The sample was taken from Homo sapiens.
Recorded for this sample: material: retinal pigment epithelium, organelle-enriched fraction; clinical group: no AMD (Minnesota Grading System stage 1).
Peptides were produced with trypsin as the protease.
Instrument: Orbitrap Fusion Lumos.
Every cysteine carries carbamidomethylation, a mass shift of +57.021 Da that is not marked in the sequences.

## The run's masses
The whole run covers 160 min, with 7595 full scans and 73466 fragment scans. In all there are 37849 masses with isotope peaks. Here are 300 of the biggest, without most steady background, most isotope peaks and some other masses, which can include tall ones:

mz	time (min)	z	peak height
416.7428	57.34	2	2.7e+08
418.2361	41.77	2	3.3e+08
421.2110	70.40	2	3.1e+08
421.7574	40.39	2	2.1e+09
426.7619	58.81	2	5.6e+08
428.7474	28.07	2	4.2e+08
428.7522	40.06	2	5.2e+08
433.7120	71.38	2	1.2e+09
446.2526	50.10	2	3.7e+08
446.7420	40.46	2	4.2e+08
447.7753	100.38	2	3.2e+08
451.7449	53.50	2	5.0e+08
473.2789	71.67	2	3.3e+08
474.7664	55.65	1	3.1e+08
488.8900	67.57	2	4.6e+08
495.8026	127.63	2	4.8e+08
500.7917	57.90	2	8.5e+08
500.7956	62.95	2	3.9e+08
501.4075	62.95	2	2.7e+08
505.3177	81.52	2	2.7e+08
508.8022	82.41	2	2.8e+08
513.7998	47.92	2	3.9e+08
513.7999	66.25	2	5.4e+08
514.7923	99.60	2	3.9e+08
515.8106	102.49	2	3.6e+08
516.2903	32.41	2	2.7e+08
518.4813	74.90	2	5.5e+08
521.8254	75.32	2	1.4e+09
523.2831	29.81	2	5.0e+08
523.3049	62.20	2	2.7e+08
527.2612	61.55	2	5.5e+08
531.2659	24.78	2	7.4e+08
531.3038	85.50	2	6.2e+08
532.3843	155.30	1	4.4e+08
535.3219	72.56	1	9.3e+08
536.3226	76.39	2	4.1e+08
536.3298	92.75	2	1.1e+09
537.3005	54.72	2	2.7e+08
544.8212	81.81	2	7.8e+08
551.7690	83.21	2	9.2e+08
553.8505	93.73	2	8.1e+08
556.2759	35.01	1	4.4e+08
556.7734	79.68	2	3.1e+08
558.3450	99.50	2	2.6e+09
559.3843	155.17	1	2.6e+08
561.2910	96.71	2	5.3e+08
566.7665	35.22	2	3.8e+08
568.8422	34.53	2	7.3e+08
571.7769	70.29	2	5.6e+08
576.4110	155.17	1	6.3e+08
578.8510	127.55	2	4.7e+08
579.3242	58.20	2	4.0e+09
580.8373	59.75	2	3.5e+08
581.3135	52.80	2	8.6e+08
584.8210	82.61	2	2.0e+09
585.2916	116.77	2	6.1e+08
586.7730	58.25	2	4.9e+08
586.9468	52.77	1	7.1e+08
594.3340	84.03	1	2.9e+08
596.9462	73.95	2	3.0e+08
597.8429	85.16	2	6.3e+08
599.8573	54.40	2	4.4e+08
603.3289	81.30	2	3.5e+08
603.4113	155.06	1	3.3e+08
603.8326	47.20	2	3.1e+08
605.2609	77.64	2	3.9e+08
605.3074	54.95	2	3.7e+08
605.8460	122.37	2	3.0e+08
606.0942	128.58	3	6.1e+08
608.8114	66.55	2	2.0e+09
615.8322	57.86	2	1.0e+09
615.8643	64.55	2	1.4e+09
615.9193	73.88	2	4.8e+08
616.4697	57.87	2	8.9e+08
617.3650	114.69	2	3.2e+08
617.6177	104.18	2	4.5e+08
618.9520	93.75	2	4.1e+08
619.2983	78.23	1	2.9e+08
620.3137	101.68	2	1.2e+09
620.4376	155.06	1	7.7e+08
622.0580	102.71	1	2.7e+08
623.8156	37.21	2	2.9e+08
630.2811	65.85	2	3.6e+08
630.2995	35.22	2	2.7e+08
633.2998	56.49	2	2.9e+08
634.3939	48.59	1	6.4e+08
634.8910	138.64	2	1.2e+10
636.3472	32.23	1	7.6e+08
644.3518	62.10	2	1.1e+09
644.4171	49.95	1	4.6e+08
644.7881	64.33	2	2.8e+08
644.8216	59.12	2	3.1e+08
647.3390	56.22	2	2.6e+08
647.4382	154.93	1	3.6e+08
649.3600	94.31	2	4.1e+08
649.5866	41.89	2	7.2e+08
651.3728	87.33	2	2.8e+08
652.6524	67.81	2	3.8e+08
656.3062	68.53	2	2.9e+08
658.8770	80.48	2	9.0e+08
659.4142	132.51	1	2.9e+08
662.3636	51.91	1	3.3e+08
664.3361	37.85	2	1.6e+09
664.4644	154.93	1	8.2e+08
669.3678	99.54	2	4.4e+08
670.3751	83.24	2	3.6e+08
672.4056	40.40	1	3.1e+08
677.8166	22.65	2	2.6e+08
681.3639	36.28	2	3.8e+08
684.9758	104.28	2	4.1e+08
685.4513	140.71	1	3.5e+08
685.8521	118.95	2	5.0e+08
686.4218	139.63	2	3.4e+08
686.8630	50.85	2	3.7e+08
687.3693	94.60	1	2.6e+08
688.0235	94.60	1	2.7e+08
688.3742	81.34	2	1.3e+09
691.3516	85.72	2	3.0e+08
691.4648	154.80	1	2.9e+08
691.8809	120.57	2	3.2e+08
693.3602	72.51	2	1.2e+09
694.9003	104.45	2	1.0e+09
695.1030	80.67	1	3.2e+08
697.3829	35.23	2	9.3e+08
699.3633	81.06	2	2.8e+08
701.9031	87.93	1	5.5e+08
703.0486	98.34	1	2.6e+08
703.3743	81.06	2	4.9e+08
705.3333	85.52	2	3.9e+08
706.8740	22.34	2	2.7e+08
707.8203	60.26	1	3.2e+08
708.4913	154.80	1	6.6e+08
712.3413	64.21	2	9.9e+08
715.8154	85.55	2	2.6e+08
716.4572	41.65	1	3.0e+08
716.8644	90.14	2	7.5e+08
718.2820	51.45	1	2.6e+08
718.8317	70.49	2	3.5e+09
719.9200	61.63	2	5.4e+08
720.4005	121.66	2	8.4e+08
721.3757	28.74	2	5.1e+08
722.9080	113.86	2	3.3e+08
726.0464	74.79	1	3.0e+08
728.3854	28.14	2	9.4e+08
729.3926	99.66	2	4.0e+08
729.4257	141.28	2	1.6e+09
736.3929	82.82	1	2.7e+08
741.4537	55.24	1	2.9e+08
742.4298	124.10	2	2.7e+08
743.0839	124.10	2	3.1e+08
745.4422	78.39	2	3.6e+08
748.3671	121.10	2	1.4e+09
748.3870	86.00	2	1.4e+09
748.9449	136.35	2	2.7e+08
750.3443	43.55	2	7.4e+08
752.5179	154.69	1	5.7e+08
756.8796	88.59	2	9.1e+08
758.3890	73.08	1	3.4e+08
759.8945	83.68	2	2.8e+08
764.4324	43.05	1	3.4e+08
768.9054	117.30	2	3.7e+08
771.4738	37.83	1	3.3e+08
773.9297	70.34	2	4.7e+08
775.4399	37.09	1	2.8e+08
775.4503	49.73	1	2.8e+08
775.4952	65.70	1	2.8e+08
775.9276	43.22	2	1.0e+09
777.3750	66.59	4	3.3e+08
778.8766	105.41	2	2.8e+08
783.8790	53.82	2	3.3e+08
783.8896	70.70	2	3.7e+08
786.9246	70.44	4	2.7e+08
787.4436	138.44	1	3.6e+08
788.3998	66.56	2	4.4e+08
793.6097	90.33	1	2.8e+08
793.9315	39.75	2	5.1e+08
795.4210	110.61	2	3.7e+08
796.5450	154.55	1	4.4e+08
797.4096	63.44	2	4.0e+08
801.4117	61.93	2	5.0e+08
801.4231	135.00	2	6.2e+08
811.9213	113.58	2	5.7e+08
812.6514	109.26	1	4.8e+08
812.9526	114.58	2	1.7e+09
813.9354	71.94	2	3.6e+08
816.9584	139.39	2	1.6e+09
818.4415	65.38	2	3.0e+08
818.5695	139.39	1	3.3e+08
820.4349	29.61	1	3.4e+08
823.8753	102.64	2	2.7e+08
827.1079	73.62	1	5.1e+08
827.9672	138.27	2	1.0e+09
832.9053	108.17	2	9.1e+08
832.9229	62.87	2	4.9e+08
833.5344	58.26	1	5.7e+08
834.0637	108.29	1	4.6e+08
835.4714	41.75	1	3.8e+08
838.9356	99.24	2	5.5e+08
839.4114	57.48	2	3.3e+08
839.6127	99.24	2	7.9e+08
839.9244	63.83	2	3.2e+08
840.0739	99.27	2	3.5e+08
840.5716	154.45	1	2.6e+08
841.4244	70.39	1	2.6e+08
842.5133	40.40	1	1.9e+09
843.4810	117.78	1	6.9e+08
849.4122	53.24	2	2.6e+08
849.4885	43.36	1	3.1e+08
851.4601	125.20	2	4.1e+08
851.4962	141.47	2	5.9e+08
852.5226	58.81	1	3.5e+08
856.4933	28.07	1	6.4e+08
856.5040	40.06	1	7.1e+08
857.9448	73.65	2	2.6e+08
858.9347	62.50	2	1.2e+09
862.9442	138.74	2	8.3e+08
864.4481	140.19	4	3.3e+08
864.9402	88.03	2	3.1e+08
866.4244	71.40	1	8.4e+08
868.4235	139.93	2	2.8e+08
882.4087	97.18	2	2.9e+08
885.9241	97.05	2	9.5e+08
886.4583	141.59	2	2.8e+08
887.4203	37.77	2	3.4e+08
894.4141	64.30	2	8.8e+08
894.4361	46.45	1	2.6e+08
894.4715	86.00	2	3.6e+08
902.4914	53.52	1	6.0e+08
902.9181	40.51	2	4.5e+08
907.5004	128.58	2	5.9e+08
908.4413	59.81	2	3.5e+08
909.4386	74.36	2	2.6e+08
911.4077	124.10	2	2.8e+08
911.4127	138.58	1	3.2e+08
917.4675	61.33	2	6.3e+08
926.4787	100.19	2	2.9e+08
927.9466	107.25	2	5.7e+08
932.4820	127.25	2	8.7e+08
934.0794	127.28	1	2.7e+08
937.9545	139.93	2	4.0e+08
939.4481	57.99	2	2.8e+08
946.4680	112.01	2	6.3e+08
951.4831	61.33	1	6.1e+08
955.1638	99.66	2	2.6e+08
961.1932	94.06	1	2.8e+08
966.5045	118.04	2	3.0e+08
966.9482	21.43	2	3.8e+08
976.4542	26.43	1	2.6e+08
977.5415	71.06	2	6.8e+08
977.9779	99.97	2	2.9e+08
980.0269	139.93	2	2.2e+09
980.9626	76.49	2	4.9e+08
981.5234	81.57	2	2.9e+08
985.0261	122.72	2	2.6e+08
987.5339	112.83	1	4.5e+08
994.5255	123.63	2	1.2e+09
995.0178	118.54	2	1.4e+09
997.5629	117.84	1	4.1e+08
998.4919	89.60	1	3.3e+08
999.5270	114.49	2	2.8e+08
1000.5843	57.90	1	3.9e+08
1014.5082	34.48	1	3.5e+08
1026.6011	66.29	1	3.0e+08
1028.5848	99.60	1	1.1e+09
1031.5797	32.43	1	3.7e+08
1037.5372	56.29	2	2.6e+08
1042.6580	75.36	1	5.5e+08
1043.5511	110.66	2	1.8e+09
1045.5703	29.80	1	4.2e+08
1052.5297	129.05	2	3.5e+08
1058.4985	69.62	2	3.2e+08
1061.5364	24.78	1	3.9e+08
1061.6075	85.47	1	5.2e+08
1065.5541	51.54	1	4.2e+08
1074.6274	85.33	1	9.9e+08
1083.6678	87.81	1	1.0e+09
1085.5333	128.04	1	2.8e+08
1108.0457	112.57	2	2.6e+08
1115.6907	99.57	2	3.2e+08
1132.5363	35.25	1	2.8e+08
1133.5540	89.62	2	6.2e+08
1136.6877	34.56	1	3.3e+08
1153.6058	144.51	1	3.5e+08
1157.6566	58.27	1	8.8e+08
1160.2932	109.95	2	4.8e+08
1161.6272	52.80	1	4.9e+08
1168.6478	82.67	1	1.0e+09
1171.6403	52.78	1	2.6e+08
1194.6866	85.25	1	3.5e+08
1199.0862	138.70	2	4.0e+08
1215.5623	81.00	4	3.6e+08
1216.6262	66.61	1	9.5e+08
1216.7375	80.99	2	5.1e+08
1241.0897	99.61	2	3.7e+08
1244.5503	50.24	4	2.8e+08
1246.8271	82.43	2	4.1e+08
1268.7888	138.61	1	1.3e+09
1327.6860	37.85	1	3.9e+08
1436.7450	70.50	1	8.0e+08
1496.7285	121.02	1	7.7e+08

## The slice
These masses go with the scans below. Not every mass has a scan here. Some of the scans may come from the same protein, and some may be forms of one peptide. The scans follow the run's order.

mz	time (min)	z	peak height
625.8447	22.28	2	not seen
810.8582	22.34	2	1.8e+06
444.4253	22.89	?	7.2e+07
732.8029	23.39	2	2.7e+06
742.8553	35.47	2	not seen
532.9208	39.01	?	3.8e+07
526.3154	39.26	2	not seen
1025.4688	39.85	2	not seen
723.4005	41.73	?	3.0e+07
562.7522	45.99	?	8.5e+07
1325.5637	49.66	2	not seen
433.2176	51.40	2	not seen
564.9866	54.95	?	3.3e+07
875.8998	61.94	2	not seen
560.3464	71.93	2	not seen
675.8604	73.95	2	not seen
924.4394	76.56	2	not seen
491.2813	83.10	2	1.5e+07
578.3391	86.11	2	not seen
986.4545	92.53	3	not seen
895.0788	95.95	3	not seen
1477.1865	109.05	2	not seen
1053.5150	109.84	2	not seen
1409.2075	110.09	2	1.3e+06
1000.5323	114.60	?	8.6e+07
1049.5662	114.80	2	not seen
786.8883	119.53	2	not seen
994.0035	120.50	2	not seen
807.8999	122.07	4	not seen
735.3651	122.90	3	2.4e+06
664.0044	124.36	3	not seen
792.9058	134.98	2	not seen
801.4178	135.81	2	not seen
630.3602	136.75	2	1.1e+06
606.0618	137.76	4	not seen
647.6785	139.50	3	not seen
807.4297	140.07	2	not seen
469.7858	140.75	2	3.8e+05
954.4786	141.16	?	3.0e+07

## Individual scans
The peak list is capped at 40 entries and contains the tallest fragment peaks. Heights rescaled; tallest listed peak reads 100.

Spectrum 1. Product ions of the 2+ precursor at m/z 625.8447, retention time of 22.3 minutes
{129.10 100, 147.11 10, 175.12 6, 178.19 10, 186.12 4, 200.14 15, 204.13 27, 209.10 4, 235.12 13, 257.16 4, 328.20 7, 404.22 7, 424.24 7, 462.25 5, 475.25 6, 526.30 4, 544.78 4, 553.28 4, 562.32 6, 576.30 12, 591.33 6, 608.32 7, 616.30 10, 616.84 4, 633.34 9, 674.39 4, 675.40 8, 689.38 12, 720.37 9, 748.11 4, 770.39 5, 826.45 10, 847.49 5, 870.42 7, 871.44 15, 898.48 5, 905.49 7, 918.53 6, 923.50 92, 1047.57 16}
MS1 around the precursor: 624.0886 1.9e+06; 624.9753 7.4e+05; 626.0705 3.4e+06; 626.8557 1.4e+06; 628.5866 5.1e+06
Rank 1: AGAKPHITAAEGK
Posterior probability: 99%
Other contenders: nothing close
Source protein: MICOS complex subunit MIC60 (IMMT, Q16891)
Fragment annotation:
ion	m/z
y1-18	129.10
y1	147.11
y2-18	186.12
internal AK	200.14
y2	204.13
internal PH	235.12
b4	328.20
y4	404.22
b9^2	424.24
y9^2	462.25
y5	475.25
y10^2	526.30
b6	562.32
y6	576.30
internal PHITAA	591.33
prec-18^2	616.84
b7	675.40
y7	689.38
y8	826.45
b9	847.49
y9-18	905.49
b10	918.53
y9	923.50
b11	1047.57

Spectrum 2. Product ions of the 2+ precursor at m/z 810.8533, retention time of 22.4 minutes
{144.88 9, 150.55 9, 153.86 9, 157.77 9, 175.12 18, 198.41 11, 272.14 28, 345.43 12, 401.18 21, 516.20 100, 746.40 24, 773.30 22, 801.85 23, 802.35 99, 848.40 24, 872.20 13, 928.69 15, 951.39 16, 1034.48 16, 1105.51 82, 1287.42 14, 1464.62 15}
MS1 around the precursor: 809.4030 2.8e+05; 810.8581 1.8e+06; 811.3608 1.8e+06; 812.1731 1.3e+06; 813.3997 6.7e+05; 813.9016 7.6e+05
Rank 1: RDEDAGEGIQCSQR
Posterior probability: 99%
Other contenders: nothing close
Source protein: Endosomal/lysosomal proton channel TMEM175 (TMEM175, Q9BSA9)
Fragment annotation:
ion	m/z
y1	175.12
b2	272.14
b3	401.18
b4	516.20
b7	773.30
prec-18^2	801.85
prec-17^2	802.35
y7	848.40
y9	1034.48
y10	1105.51
y13	1464.62

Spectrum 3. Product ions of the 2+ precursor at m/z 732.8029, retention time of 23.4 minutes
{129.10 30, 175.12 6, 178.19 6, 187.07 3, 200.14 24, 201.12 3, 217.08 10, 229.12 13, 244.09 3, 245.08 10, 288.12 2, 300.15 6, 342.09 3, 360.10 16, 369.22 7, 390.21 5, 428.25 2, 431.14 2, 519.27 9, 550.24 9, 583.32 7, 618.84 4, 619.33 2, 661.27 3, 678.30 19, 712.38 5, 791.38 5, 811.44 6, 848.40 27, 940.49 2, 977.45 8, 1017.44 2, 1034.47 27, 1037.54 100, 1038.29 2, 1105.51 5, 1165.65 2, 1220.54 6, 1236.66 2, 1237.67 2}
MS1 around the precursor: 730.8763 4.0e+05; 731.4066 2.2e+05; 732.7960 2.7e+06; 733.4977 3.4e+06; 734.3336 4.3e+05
Compared with scan 2, this peptide measures about 156.10 Da lighter. The peaks in common include scan 2's y1, y7, y9 and y10. Shifted by that mass: scan 2's b3 to 245.08 (b2 here), b4 to 360.10 (b3 here).
Rank 1: DEDAGEGIQCSQR
Posterior probability: 99%
Other contenders: nothing close
Source protein: Endosomal/lysosomal proton channel TMEM175 (TMEM175, Q9BSA9)
Fragment annotation:
ion	m/z
y1	175.12
internal DA	187.07
a2	217.08
internal DAG	244.09
b2	245.08
internal EGI	300.15
b3-18	342.09
b3	360.10
y3	390.21
b4	431.14
y4	550.24
y5-17	661.27
y5	678.30
y6	791.38
y7	848.40
y8	977.45
y9-17	1017.44
y9	1034.47
y10	1105.51
y11	1220.54

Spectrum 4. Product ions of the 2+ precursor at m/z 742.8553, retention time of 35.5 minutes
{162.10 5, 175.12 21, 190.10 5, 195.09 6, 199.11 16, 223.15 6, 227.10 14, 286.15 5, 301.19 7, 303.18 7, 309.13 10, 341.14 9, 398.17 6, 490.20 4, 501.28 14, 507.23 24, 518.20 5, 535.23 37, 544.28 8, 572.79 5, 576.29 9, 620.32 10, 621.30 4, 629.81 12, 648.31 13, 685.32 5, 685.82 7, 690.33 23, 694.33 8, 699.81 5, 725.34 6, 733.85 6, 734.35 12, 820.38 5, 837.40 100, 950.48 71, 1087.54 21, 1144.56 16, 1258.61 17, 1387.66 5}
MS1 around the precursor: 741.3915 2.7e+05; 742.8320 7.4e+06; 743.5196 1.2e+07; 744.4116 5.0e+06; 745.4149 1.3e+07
Rank 1: PENGHIFNCIQR
Posterior probability: 99%
Other contenders: nothing close
Source protein: Glutathione S-transferase 3, mitochondrial (MGST3, O14880)
Fragment annotation:
ion	m/z
y1	175.12
internal GH	195.09
a2	199.11
b2	227.10
y2-17	286.15
y2	303.18
internal NGH	309.13
b3	341.14
b4	398.17
a5	507.23
b5-17	518.20
b5	535.23
y8^2	544.28
y9^2	572.79
y4	576.29
a6	620.32
y10^2	629.81
b6	648.31
y11-18^2	685.32
y11-17^2	685.82
y5	690.33
y11^2	694.33
prec-18^2	733.85
prec-17^2	734.35
y6-17	820.38
y6	837.40
y7	950.48
y8	1087.54
y9	1144.56
y10	1258.61
y11	1387.66

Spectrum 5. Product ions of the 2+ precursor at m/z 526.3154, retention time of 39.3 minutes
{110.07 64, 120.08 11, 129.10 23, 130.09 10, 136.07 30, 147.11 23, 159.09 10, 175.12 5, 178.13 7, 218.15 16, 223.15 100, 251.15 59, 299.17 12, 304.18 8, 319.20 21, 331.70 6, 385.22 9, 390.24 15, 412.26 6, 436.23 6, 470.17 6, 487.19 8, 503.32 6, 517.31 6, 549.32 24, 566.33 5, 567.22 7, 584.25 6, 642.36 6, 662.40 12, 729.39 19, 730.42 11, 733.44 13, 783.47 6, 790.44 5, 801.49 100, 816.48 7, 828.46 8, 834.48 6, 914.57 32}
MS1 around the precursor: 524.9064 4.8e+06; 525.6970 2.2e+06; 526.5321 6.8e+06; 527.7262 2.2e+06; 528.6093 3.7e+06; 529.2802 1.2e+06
Rank 1: HIANLLATAK
Posterior probability: 99%
Other contenders: nothing close
Source protein: NAD-capped RNA hydrolase NUDT12 (NUDT12, Q9BQG2)
Fragment annotation:
ion	m/z
immonium H	110.07
y1-18	129.10
y1-17	130.09
y1	147.11
y2	218.15
a2	223.15
b2	251.15
internal IAN	299.17
b3-18	304.18
y3	319.20
b6^2	331.70
y4	390.24
internal IANL	412.26
b4	436.23
y5	503.32
prec-18^2	517.31
b5	549.32
b6	662.40
b7	733.44
y8-18	783.47
y8	801.49
b8-18	816.48
b8	834.48
y9	914.57

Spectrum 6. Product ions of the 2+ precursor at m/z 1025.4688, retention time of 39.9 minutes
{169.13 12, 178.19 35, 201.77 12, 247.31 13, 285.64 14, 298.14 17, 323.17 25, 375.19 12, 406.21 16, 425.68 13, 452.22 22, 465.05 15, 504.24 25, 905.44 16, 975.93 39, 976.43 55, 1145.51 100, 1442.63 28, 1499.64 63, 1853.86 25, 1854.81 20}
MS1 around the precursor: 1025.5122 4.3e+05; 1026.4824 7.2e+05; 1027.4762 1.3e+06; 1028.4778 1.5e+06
Rank 1: VPGPAEGPAEPAAEASDEAER
Posterior probability: 90%
Other contenders: nothing close
Source protein: Transmembrane protein 132A (TMEM132A, Q24JP5)
Fragment annotation:
ion	m/z
a2	169.13
internal PAE	298.14
internal PGPA	323.17
internal PGPAE	452.22
y4	504.24
b10	905.44
y20^2	975.93
y20^2 M+1	976.43
y11	1145.51
y14	1442.63
y15	1499.64

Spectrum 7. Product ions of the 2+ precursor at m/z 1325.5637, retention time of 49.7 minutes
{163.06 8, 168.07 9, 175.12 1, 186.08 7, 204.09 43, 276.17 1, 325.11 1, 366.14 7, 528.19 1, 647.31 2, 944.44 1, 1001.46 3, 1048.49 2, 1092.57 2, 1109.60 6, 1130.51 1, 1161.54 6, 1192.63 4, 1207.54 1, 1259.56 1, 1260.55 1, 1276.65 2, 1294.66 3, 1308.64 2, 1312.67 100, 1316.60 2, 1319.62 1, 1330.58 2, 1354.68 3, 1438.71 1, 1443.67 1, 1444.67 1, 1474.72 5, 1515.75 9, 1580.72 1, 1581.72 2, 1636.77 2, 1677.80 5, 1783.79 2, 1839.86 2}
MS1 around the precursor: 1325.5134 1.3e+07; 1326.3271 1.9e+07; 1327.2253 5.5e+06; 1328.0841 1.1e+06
Rank 1: GSLSYLN(+1540.53)VTR
Posterior probability: 90%
Other contenders: nothing close
Source protein: Cathepsin D (CTSD, P07339)
Fragment annotation:
ion	m/z
HexNAc-2H2O oxonium	168.07
y1	175.12
HexNAc-H2O oxonium	186.08
HexNAc oxonium	204.09
y2	276.17
HexHexNAc oxonium	366.14
Hex2HexNAc oxonium	528.19
Y5^2	1001.46
Y0	1109.60
Y1	1312.67
Y2	1515.75
Y3	1677.80
Y4	1839.86

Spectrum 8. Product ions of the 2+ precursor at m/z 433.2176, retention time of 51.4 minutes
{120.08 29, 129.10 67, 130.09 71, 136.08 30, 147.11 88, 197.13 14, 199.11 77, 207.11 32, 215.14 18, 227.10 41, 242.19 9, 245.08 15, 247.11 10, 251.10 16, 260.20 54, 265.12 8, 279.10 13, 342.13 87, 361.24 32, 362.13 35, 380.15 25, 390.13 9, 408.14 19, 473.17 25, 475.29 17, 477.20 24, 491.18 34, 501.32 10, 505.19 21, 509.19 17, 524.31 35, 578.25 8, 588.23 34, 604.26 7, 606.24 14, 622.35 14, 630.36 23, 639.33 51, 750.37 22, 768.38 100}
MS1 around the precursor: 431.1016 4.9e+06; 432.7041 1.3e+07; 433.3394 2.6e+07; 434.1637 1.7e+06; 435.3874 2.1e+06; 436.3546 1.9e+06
Rank 1: PEDYTLK
Posterior probability: 99%
Other contenders: nothing close
Source protein: Cathepsin D (CTSD, P07339)
Fragment annotation:
ion	m/z
y1-18	129.10
y1-17	130.09
immonium Y	136.08
y1	147.11
internal TL-18	197.13
a2	199.11
internal TL	215.14
b2	227.10
y2-18	242.19
internal ED	245.08
internal YT-18	247.11
internal DY-28	251.10
y2	260.20
internal YT	265.12
internal DY	279.10
b3	342.13
y3	361.24
internal DYT-18	362.13
internal DYT	380.15
internal EDY-18	390.13
internal EDY	408.14
a4	477.20
b4	505.19
internal EDYT	509.19
y4	524.31
a5	578.25
b5-18	588.23
b5	606.24
y5	639.33
y6-18	750.37
y6	768.38

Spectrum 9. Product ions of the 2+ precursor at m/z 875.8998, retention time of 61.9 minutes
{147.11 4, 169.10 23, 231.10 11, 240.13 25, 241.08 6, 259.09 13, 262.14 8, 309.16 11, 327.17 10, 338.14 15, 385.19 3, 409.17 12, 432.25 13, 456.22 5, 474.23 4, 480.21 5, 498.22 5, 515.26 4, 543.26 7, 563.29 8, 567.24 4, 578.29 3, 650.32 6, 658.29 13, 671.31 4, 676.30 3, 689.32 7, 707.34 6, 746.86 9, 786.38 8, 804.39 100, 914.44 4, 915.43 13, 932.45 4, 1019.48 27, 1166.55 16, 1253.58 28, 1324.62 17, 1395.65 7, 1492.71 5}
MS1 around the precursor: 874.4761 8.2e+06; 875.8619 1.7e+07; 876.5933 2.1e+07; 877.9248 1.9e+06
Rank 1: EEPAASFSQPGSMGLDK
Posterior probability: 99%
Other contenders: nothing close
Source protein: Multiple coagulation factor deficiency protein 2 (MCFD2, Q8NI22)
Fragment annotation:
ion	m/z
y1	147.11
internal PA	169.10
a2	231.10
internal PAA	240.13
b2-18	241.08
b2	259.09
y2	262.14
internal PAAS	327.17
b3-18	338.14
b4-18	409.17
y4	432.25
internal PAASF	474.23
b5-18	480.21
b5	498.22
internal PGSMGL	543.26
y5	563.29
b6-18	567.24
y6	650.32
y7-18	689.32
y7	707.34
y15^2	746.86
y8-18	786.38
y8	804.39
y9-18	914.44
y9-17	915.43
y9	932.45
y10	1019.48
y11	1166.55
y12	1253.58
y13	1324.62
y14	1395.65
y15	1492.71

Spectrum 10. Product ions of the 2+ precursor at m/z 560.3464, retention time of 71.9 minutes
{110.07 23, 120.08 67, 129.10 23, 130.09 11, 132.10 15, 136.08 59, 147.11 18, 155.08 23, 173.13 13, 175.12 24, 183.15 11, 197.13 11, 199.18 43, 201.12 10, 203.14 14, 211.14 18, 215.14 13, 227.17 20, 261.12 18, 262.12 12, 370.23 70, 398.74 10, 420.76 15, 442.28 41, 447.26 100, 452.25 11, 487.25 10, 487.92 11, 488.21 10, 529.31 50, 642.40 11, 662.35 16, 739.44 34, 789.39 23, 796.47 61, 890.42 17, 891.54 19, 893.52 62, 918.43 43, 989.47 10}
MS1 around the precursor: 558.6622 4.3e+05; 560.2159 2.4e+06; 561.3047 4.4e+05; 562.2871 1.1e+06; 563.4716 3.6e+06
Rank 1: LIPGPLSPVAR
Posterior probability: 99%
Other contenders: nothing close
Source protein: Protein PRRC2A (PRRC2A, P48634)
Fragment annotation:
ion	m/z
internal PG	155.08
internal LS-28	173.13
y1	175.12
internal IP-28	183.15
internal PV	197.13
a2	199.18
internal LS	201.12
internal IP	211.14
b2	227.17
y7^2	370.23
y8^2	398.74
y4	442.28
y9^2	447.26
y5	529.31
y7	739.44
y8	796.47
y9	893.52

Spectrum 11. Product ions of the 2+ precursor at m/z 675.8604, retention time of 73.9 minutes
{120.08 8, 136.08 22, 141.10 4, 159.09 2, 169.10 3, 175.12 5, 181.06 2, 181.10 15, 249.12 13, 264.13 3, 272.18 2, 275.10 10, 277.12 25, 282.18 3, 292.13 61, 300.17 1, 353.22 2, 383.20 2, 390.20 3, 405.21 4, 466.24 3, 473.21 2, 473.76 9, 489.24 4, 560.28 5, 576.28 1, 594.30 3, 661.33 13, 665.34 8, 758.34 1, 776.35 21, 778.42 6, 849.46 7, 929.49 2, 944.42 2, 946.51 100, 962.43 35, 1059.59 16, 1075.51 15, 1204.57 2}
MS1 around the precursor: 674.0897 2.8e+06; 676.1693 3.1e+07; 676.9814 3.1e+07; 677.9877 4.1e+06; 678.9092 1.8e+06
Rank 1: YQIPALAQAGYR
Posterior probability: 99%
Other contenders: nothing close
Source protein: Bifunctional epoxide hydrolase 2 (EPHX2, P34913)
Fragment annotation:
ion	m/z
immonium Y	136.08
internal PA-28	141.10
internal PA	169.10
y1	175.12
a2	264.13
b2-17	275.10
internal IPA	282.18
b2	292.13
internal PALA	353.22
b3	405.21
y4	466.24
y9^2	473.76
y5	594.30
y6	665.34
y7	778.42
y8	849.46
y9-17	929.49
y9	946.51
y10	1059.59
Likely also present: FEIWDTAGQER (2+), giving b2 277.12, b3 390.20, y4 489.24, y5 560.28, b4 576.28, y6 661.33, y7 776.35, y8 962.43, y9 1075.51

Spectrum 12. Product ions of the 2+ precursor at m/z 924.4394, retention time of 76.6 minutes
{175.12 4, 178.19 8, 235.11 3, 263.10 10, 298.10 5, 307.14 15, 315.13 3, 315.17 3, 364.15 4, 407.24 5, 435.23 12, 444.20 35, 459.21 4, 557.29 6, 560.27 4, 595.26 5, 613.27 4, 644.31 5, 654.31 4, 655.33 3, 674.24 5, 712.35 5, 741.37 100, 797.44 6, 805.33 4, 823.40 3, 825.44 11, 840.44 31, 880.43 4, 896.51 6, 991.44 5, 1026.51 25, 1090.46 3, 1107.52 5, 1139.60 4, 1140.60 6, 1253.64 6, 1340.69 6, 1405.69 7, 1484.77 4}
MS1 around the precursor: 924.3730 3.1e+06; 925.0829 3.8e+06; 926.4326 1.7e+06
Rank 1: FDTGSSNLWVPSIHCK
Posterior probability: 99%
Other contenders: nothing close
Source protein: Cathepsin D (CTSD, P07339)
Fragment annotation:
ion	m/z
a2	235.11
b2	263.10
internal HC	298.10
y2	307.14
internal SNL	315.17
b3	364.15
internal PSIH	435.23
y3	444.20
y4	557.29
internal PSIHC	595.26
y5	644.31
y6	741.37
b8-17	805.33
y7-17	823.40
y7	840.44
y8	1026.51
b10	1107.52
y9	1139.60
y10	1253.64
y11	1340.69

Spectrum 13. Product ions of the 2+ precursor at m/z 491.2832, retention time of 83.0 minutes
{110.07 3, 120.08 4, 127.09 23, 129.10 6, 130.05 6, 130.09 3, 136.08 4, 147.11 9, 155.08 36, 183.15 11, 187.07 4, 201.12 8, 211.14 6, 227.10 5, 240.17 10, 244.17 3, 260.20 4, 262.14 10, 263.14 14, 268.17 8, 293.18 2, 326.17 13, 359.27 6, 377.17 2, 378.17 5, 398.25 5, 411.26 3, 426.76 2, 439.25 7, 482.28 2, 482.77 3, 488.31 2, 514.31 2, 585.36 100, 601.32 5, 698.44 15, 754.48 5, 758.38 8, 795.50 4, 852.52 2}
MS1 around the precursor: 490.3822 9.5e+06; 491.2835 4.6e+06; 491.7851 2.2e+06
Rank 1: EGPIPEVLK
Posterior probability: 99%
Other contenders: nothing close
Source protein: Cathepsin D (CTSD, P07339)
Fragment annotation:
ion	m/z
internal GP-28	127.09
y1-18	129.10
y1-17	130.09
y1	147.11
internal GP	155.08
internal PI-28	183.15
b2	187.07
internal PI	211.14
internal PE	227.10
y2	260.20
internal GPI	268.17
y5^2	293.18
internal PEV	326.17
y3	359.27
y7^2	398.25
y8^2	426.76
internal IPEV	439.25
prec-18^2	482.28
prec-17^2	482.77
y4	488.31
y5	585.36
y6	698.44
y7	795.50
y8	852.52

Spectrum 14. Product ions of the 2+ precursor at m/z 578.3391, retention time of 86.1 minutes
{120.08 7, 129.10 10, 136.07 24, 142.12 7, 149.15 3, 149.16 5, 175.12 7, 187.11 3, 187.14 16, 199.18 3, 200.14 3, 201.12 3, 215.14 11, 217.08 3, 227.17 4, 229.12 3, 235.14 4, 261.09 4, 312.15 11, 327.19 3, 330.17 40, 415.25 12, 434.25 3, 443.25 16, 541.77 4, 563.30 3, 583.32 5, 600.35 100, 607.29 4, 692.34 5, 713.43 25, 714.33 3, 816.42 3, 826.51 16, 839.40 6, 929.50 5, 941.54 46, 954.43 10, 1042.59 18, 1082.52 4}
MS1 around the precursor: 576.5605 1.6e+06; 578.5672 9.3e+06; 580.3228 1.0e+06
Rank 1: ITDLLPNITR
Posterior probability: 99%
Other contenders: nothing close
Source protein: Man(5)GlcNAc(2)-PP-dolichol translocation protein RFT1 (RFT1, Q96AA3)
Fragment annotation:
ion	m/z
y1	175.12
a2	187.14
internal LL-28	199.18
internal DL-28	201.12
b2	215.14
internal TD	217.08
internal LL	227.17
internal DL	229.12
b3-18	312.15
b3	330.17
a4	415.25
b4	443.25
y5-17	583.32
y5	600.35
y6	713.43
y7	826.51
y8	941.54
y9	1042.59

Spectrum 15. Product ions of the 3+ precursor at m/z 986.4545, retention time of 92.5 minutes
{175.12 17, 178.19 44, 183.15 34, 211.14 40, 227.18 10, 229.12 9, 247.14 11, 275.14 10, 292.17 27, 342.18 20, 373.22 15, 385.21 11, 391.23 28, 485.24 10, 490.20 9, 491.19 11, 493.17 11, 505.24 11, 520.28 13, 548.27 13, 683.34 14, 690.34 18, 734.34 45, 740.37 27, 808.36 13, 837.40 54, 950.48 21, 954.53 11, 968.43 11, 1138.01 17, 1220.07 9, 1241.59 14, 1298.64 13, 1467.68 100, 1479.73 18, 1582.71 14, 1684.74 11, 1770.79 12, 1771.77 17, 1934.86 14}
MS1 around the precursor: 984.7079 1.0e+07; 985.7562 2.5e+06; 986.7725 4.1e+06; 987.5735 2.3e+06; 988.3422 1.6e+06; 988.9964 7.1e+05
Against scan 4, the neutral mass is about 1472.65 Da heavier. Recurring here: scan 4's y1, y5, y6 and y7.
Rank 1: YKVEYPIMYSTDPEN(-17.03)GHIFNCIQR
Posterior probability: 70%
Other contenders: something else, 30%
Source protein: Glutathione S-transferase 3, mitochondrial (MGST3, O14880), if the peptide is right
Fragment annotation:
ion	m/z
y1	175.12
internal PI-28	183.15
internal PI	211.14
internal VE	229.12
b2-17	275.14
b2	292.17
internal PIM	342.18
b3-18	373.22
b3	391.23
internal YPIM	505.24
b4	520.28
b5	683.34
y5	690.34
y12^2	734.34
y6	837.40
y7	950.48
y19^2	1138.01
y10	1241.59
y12	1467.68
y13	1582.71
y15	1770.79

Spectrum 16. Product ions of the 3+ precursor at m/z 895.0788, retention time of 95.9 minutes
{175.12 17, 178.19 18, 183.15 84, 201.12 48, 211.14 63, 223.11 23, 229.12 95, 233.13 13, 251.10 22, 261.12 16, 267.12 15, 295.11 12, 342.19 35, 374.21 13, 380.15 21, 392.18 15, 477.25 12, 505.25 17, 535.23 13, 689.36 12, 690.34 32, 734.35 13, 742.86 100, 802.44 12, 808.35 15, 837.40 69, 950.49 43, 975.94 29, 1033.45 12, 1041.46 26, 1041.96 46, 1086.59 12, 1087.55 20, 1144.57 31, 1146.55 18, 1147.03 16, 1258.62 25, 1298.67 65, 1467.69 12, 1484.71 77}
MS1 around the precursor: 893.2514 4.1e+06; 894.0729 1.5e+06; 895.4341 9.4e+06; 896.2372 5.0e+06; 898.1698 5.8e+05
Against scan 4, the neutral mass is about 1198.52 Da heavier. Recurring here: scan 4's y1, y5, y6, y7, y8, y9 and y10.
Rank 1: VEYPIMYSTDPENGHIFNCIQR
Posterior probability: 99%
Other contenders: nothing close
Source protein: Glutathione S-transferase 3, mitochondrial (MGST3, O14880)
Fragment annotation:
ion	m/z
y1	175.12
internal PI-28	183.15
a2	201.12
internal PI	211.14
internal YS-28	223.11
b2	229.12
internal YP-28	233.13
internal YS	251.10
internal YP	261.12
internal MY-28	267.12
internal MY	295.11
internal PIM	342.19
internal YPI	374.21
b3	392.18
internal YPIM	505.25
internal PENGH	535.23
y5	690.34
y12-17^2	734.35
y12^2	742.86
y6	837.40
y7	950.49
y16^2	975.94
y17^2	1041.46
y17^2 M+1	1041.96
y8	1087.55
y9	1144.57
y10	1258.62
y12-17	1467.69
y12	1484.71

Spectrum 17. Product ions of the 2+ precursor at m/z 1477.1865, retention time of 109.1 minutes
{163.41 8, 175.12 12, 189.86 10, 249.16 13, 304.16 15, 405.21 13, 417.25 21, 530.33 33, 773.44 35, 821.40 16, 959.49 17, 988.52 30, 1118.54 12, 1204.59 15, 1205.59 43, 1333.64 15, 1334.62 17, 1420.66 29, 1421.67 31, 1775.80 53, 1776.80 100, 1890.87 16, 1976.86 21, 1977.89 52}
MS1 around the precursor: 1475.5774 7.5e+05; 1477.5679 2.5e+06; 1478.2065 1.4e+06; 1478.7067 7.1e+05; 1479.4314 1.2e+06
Rank 1: YLQTSLDGVSNPEESESESQGWLLER
Posterior probability: 99%
Other contenders: nothing close
Source protein: Peripherin-2 (PRPH2, P23942)
Fragment annotation:
ion	m/z
y1	175.12
a2	249.16
y2	304.16
b3	405.21
y3	417.25
y4	530.33
y6	773.44
b7	821.40
b9-18	959.49
y8	988.52
y10	1204.59
y11	1333.64
y12	1420.66
y12 M+1	1421.67
y15	1775.80
y15 M+1	1776.80
y17	1976.86

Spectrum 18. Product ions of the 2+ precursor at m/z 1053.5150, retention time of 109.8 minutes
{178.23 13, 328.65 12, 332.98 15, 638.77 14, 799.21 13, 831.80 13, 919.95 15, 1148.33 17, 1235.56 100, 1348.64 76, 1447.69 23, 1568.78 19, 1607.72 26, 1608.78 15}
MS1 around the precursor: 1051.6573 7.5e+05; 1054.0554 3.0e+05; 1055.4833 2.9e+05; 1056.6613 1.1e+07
Rank 1: not identified

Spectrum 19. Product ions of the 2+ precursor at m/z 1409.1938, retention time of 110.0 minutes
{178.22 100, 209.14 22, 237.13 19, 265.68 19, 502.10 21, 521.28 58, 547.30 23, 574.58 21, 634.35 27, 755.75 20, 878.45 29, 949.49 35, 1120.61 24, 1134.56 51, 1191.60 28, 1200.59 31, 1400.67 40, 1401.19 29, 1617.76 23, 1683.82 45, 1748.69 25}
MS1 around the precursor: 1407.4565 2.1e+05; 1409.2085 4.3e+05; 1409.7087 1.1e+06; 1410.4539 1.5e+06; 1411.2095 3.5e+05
Rank 1: HVGPGVLSMANAGPNTNGSQFFICTIK
Posterior probability: 90%
Other contenders: nothing close
Source protein: Peptidyl-prolyl cis-trans isomerase F, mitochondrial (PPIF, P30405)
Fragment annotation:
ion	m/z
a2	209.14
b2	237.13
y4	521.28
b6	547.30
y5	634.35
b9	878.45
b10	949.49
b12	1134.56
b13	1191.60
y10	1200.59
prec-17^2	1400.67
b17	1617.76
y15	1683.82

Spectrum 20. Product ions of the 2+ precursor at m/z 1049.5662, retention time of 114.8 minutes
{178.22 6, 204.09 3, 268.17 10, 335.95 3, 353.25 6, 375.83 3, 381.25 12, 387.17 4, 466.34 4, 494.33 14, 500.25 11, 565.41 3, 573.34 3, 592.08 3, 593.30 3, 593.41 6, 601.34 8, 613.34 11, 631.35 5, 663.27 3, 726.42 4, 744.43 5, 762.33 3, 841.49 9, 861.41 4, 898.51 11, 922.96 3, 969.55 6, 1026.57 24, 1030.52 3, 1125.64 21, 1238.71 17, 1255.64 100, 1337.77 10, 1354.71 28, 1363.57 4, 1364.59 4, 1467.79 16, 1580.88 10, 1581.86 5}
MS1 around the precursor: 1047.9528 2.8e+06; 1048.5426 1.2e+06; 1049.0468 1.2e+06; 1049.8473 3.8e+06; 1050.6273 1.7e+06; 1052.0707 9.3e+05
Rank 1: SYPGLLIVPQSVQDNALQR
Posterior probability: 90%
Other contenders: nothing close
Source protein: Myotubularin-related protein 5 (SBF1, O95248)
Fragment annotation:
ion	m/z
internal PGL	268.17
internal PGLL	381.25
b4-18	387.17
internal PGLLI	494.33
b5-18	500.25
internal PGLLIV	593.41
y5	601.34
b6-18	613.34
b6	631.35
b7-18	726.42
b7	744.43
y9	1030.52
y11	1255.64
y12	1354.71
y13	1467.79
y14	1580.88

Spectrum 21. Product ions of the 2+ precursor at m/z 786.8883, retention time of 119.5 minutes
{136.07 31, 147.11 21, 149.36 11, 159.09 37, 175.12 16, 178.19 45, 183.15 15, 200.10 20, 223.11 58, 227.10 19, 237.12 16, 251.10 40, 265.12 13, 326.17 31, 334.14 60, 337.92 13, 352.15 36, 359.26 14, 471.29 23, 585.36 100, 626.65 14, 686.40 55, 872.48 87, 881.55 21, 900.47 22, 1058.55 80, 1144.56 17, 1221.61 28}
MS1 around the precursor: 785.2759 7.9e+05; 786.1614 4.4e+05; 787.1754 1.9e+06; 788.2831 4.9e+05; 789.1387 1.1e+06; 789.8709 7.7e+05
Rank 1: SYTYWWTPEVIK
Posterior probability: 99%
Other contenders: nothing close
Source protein: Polyphosphoinositide phosphatase (FIG4, Q92562)
Fragment annotation:
ion	m/z
immonium Y	136.07
y1	147.11
immonium W	159.09
a2	223.11
internal PE	227.10
internal YT-28	237.12
b2	251.10
internal YT	265.12
internal PEV	326.17
b3-18	334.14
b3	352.15
y3	359.26
y5	585.36
y6	686.40
y7	872.48
y8	1058.55

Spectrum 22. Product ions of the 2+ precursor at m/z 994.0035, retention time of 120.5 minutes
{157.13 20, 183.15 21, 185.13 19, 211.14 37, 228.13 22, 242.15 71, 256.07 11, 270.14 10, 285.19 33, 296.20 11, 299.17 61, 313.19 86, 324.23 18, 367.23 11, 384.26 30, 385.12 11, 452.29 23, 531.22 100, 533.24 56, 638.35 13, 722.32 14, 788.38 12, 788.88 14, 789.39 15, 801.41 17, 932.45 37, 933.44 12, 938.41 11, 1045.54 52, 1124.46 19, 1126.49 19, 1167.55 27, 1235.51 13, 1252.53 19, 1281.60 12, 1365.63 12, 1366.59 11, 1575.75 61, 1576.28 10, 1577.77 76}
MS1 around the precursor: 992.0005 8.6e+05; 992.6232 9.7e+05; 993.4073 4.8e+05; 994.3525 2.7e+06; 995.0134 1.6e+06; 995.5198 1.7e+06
Rank 1: AIGAVPLIQGE(-18.01)YM(+15.99)IPCEK
Posterior probability: 30%
Other contenders: something else, 70%
Source protein: Cathepsin D (CTSD, P07339), if the peptide is right
Fragment annotation:
ion	m/z
a2	157.13
b2	185.13
internal GAV	228.13
b3	242.15
a4	285.19
internal IQG	299.17
b4	313.19
internal PLI	324.23
internal PLIQ	452.29
y4	533.24
y13^2	788.38
y13^2 M+1	788.88
y7-18	938.41
y10-17	1235.51
y10	1252.53
y13	1575.75

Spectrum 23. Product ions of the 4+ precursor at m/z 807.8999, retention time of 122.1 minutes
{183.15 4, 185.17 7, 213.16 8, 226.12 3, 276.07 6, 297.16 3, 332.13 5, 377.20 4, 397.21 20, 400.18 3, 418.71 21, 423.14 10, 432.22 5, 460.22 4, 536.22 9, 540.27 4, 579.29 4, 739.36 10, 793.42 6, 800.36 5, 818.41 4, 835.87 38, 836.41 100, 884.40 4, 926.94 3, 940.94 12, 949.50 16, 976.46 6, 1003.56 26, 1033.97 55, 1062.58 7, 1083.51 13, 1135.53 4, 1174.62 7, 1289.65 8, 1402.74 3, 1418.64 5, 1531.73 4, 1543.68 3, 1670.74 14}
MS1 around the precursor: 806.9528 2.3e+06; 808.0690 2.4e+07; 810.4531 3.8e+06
Rank 1: no confident match
Part of the spectrum fits: DCFIIYQGHHGDVGAPIADVILPGAAYTEK (4+), giving b2 276.07, y3 377.20, b3 423.14, b4 536.22, y7 739.36, y9 949.50, y10 1062.58, b15 1670.74

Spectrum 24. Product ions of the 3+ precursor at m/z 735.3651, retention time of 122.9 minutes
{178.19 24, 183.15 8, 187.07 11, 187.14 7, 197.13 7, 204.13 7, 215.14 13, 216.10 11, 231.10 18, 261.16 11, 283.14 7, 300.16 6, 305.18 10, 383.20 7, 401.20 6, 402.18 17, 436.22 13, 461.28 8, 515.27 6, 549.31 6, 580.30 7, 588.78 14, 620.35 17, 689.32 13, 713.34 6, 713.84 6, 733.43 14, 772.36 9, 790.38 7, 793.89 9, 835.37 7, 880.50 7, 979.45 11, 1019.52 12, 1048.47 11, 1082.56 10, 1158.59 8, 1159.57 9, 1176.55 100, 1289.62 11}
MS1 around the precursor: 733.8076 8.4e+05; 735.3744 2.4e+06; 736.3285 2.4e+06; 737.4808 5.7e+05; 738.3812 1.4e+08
Rank 1: GEITLSQWIPLMEENCRK
Posterior probability: 90%
Other contenders: nothing close
Source protein: Bifunctional epoxide hydrolase 2 (EPHX2, P34913)
Fragment annotation:
ion	m/z
b2	187.07
b3	300.16
b4	401.20
internal SQW	402.18
y9^2	588.78
y6	835.37
y9	1176.55

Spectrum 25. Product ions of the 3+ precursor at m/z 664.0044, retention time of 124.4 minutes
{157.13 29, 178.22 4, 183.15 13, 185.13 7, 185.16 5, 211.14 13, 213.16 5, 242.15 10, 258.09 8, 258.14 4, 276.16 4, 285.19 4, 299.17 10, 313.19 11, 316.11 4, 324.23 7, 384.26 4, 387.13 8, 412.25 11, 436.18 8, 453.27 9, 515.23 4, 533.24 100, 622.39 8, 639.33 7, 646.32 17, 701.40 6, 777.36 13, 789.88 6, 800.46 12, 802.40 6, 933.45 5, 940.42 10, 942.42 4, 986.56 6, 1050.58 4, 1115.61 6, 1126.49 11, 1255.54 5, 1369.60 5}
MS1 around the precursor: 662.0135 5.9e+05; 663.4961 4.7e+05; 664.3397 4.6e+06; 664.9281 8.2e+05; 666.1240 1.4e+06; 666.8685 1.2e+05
Rank 1: AIGAVPLIQ(+0.98)GEYMIPCEK
Posterior probability: 98%
Other contenders: nothing close
Source protein: Cathepsin D (CTSD, P07339)
Fragment annotation:
ion	m/z
a2	157.13
internal PL-28	183.15
b2	185.13
internal PL	211.14
b3	242.15
internal PC	258.09
y2-18	258.14
y2	276.16
a4	285.19
b4	313.19
internal Q(+0.98)GE	316.11
internal PLI	324.23
a5	384.26
internal PCE	387.13
b5	412.25
y3	436.18
internal PLIQ(+0.98)	453.27
y4-18	515.23
y4	533.24
b7	622.39
internal PLIQ(+0.98)GE	639.33
y5	646.32
y6	777.36
y13^2	789.88
y7	940.42
b11	1050.58
y9	1126.49

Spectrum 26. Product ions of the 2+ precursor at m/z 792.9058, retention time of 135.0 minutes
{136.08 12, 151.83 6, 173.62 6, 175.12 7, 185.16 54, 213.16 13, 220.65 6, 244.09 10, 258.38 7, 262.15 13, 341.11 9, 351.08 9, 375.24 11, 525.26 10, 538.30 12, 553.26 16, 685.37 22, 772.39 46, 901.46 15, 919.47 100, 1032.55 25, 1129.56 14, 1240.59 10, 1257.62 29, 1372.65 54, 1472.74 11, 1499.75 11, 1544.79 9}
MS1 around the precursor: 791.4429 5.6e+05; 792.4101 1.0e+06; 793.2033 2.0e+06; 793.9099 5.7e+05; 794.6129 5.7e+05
Rank 1: LVDQN(-17.03)IFSFYLSR
Posterior probability: 75%
Other contenders: something else, 25%
Source protein: Cathepsin D (CTSD, P07339), if the peptide is right
Fragment annotation:
ion	m/z
immonium Y	136.08
y1	175.12
a2	185.16
b2	213.16
internal DQ	244.09
y2	262.15
internal DQN(-17.03)	341.11
y3	375.24
y4	538.30
b5	553.26
y5	685.37
y6	772.39
y7-18	901.46
y7	919.47
y8	1032.55
y9	1129.56
y10-17	1240.59
y10	1257.62
y11	1372.65

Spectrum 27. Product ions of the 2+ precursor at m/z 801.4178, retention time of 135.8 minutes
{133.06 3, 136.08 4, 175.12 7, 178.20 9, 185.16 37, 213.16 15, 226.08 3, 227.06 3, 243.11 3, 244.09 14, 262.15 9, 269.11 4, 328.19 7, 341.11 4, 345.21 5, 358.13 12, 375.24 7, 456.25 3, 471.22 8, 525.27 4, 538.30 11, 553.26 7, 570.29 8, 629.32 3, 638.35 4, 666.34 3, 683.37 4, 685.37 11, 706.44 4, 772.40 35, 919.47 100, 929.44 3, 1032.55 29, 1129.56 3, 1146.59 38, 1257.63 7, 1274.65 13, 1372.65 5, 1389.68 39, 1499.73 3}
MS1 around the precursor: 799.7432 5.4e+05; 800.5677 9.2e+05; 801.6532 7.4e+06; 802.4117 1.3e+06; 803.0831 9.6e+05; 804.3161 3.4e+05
Rank 1: LVDQNIFSFYLSR
Posterior probability: 99%
Other contenders: nothing close
Source protein: Cathepsin D (CTSD, P07339)
Fragment annotation:
ion	m/z
immonium Y	136.08
y1	175.12
a2	185.16
b2	213.16
internal QN	243.11
internal DQ	244.09
y2	262.15
b3	328.19
internal DQN	358.13
y3	375.24
b4	456.25
internal DQNI	471.22
y4	538.30
b5-17	553.26
b5	570.29
b6-17	666.34
b6	683.37
y5	685.37
y6	772.40
y7	919.47
y8	1032.55
y9-17	1129.56
y9	1146.59
y10-17	1257.63
y10	1274.65
y11-17	1372.65
y11	1389.68

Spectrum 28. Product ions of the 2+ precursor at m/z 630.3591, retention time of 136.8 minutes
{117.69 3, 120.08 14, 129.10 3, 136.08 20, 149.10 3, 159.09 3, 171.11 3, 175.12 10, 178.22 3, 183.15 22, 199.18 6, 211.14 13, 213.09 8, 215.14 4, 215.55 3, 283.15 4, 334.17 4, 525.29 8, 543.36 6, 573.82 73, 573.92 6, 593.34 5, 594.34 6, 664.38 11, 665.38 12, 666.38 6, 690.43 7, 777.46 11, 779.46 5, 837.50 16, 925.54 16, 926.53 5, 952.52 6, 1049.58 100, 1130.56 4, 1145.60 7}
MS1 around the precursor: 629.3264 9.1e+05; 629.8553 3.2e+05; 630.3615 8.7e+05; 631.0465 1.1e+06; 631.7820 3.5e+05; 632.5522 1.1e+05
Rank 1: LPPDFFGVLVR
Posterior probability: 99%
Other contenders: nothing close
Source protein: GATOR2 complex protein WDR24 (WDR24, Q96S15)
Fragment annotation:
ion	m/z
immonium F	120.08
y1	175.12
a2	183.15
b2	211.14
internal PD	213.09
y9^2	525.29
y5	543.36
y10^2	573.82
y6	690.43
y7	837.50
y8	952.52
y9	1049.58
Likely also present: LGYFLALTGFR (2+), giving b2 171.11, b3 334.17, y5 593.34, y6 664.38, y7 777.46

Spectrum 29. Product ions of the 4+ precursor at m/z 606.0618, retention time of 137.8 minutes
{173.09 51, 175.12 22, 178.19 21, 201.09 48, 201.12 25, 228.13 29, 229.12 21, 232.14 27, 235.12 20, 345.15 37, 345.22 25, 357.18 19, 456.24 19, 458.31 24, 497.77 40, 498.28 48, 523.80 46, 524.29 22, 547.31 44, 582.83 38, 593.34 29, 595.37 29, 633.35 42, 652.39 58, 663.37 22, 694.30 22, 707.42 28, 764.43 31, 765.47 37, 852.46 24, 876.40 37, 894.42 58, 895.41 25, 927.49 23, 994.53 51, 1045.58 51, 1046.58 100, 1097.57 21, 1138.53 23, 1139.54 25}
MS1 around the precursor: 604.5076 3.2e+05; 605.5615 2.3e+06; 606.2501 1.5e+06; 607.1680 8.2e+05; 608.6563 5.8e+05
Rank 1: EGGFSPHISPFTAVNDLGHLLGR
Posterior probability: 99%
Other contenders: nothing close
Source protein: Arginine-hydroxylase NDUFAF5, mitochondrial (NDUFAF5, Q5TEU4)
Fragment annotation:
ion	m/z
y1	175.12
y2	232.14
y3	345.22
y9^2	497.77
y9^2 M+1	498.28
y10^2	547.31
y11^2	582.83
y5	595.37
y12^2	633.35
y6	652.39
b7-18	694.30
y7	765.47
y9	994.53
b11-18	1138.53
b11-18 M+1	1139.54

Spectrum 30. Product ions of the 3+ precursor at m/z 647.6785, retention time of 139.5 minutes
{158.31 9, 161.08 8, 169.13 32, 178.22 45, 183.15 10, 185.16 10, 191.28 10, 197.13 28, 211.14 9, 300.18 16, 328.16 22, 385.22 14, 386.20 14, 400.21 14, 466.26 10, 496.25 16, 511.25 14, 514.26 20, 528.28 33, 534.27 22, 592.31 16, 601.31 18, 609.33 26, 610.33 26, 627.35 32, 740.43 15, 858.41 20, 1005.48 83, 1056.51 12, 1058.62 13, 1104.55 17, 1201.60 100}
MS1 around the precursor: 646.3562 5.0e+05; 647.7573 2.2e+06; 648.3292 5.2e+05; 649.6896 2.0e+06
Rank 1: ISVNNVLPVFD(-18.01)NLMQQK
Posterior probability: 40%
Other contenders: something else, 60%
Source protein: Cathepsin D (CTSD, P07339), if the peptide is right
Fragment annotation:
ion	m/z
internal PV-28	169.13
internal LP-28	183.15
internal PV	197.13
internal LP	211.14
internal VNN	328.16
y3-18	385.22
y3-17	386.20
b5-17	511.25
b5	528.28
y4	534.27
y10-18^2	592.31
y10^2	601.31
b6-18	609.33
b6-17	610.33
b6	627.35
b7	740.43
y7	858.41
y8	1005.48
y9	1104.55
y10	1201.60

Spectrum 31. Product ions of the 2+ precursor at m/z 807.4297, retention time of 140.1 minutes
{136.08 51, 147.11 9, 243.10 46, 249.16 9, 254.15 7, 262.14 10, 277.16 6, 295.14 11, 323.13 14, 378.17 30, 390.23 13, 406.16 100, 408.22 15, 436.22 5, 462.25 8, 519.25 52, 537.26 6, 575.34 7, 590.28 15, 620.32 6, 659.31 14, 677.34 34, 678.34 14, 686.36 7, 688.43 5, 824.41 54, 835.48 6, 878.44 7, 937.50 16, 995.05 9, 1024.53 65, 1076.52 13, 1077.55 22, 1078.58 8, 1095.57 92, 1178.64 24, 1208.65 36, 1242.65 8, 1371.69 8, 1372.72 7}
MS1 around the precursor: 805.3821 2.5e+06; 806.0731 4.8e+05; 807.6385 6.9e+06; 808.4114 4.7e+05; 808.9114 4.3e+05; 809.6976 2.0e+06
Rank 1: (-17.03)-QPGGITNQFLLDSLK
Posterior probability: 99%
Other contenders: nothing close
Source protein: GDP-fucose protein O-fucosyltransferase 4 (FUT11, Q495W5)
Fragment annotation:
ion	m/z
y1	147.11
a4	295.14
b4	323.13
a5	408.22
b5	436.22
y4	462.25
b6-18	519.25
b6	537.26
y5	575.34
y6	688.43
y7	835.48
y10	1178.64

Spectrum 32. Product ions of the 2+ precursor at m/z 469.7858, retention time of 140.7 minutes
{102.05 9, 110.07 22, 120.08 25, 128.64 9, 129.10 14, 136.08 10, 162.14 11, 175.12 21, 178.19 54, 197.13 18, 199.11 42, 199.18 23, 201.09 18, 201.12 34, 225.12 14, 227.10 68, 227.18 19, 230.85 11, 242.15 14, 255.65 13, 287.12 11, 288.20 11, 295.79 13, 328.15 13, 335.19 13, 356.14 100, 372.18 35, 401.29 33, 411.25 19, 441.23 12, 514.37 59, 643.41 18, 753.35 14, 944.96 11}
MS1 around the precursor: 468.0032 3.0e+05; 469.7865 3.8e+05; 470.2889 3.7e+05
Rank 1: (-17.03)-QLAEILLR
Posterior probability: 99%
Other contenders: nothing close
Source protein: Tetratricopeptide repeat protein 7B (TTC7B, Q86TV6)
Fragment annotation:
ion	m/z
immonium E	102.05
y1	175.12
a2	197.13
b2	225.12
y2	288.20
y3	401.29
y4	514.37
y5	643.41

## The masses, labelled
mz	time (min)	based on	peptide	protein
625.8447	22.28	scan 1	AGAKPHITAAEGK	IMMT
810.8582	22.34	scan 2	RDEDAGEGIQCSQR	TMEM175
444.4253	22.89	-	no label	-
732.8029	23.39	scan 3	DEDAGEGIQCSQR	TMEM175
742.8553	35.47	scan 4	PENGHIFNCIQR	MGST3
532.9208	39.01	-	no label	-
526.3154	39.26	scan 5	HIANLLATAK	NUDT12
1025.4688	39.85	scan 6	VPGPAEGPAEPAAEASDEAER	TMEM132A
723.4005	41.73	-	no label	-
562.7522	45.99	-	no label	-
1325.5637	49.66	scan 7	GSLSYLN(+1540.53)VTR	CTSD
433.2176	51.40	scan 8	PEDYTLK	CTSD
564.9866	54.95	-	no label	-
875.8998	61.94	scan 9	EEPAASFSQPGSMGLDK	MCFD2
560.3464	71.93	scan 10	LIPGPLSPVAR	PRRC2A
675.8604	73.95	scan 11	YQIPALAQAGYR	EPHX2
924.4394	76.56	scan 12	FDTGSSNLWVPSIHCK	CTSD
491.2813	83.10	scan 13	EGPIPEVLK	CTSD
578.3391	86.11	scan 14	ITDLLPNITR	RFT1
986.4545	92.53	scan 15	YKVEYPIMYSTDPEN(-17.03)GHIFNCIQR (uncertain)	MGST3, if the peptide is right
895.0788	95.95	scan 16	VEYPIMYSTDPENGHIFNCIQR	MGST3
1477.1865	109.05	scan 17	YLQTSLDGVSNPEESESESQGWLLER	PRPH2
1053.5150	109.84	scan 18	no label	-
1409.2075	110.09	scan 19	HVGPGVLSMANAGPNTNGSQFFICTIK	PPIF
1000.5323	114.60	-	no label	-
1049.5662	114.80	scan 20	SYPGLLIVPQSVQDNALQR	SBF1
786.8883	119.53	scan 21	SYTYWWTPEVIK	FIG4
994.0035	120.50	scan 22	AIGAVPLIQGE(-18.01)YM(+15.99)IPCEK (only a guess)	CTSD, if the peptide is right
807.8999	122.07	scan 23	no label	-
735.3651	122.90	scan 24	GEITLSQWIPLMEENCRK	EPHX2
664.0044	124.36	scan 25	AIGAVPLIQ(+0.98)GEYMIPCEK	CTSD
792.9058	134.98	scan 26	LVDQN(-17.03)IFSFYLSR (uncertain)	CTSD, if the peptide is right
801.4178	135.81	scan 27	LVDQNIFSFYLSR	CTSD
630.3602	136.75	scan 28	LPPDFFGVLVR	WDR24
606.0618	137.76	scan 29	EGGFSPHISPFTAVNDLGHLLGR	NDUFAF5
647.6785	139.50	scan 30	ISVNNVLPVFD(-18.01)NLMQQK (only a guess)	CTSD, if the peptide is right
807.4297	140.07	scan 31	(-17.03)-QPGGITNQFLLDSLK	FUT11
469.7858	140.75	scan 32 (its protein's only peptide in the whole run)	(-17.03)-QLAEILLR	TTC7B (rests on one peptide)
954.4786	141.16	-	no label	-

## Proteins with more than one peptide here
- Scans 2 and 3: 2 peptides of Endosomal/lysosomal proton channel TMEM175 (TMEM175, Q9BSA9). These scans cover residues 22-35 of its 504 residues.
- Scans 4 and 16: 2 peptides of Glutathione S-transferase 3, mitochondrial (MGST3, O14880). These scans cover residues 38-59 of its 152 residues. Scan 15 may belong here too.
- Scans 7, 8, 12, 13, 25 and 27: 6 peptides of Cathepsin D (CTSD, P07339). These scans cover residues 64-72, 96-111, 223-235, 257-266, 314-331 and 351-357 of its 412 residues. Scans 22, 26 and 30 may belong here too.
- Scans 11 and 24: 2 peptides of Bifunctional epoxide hydrolase 2 (EPHX2, P34913). These scans cover residues 56-73 and 276-287 of its 555 residues.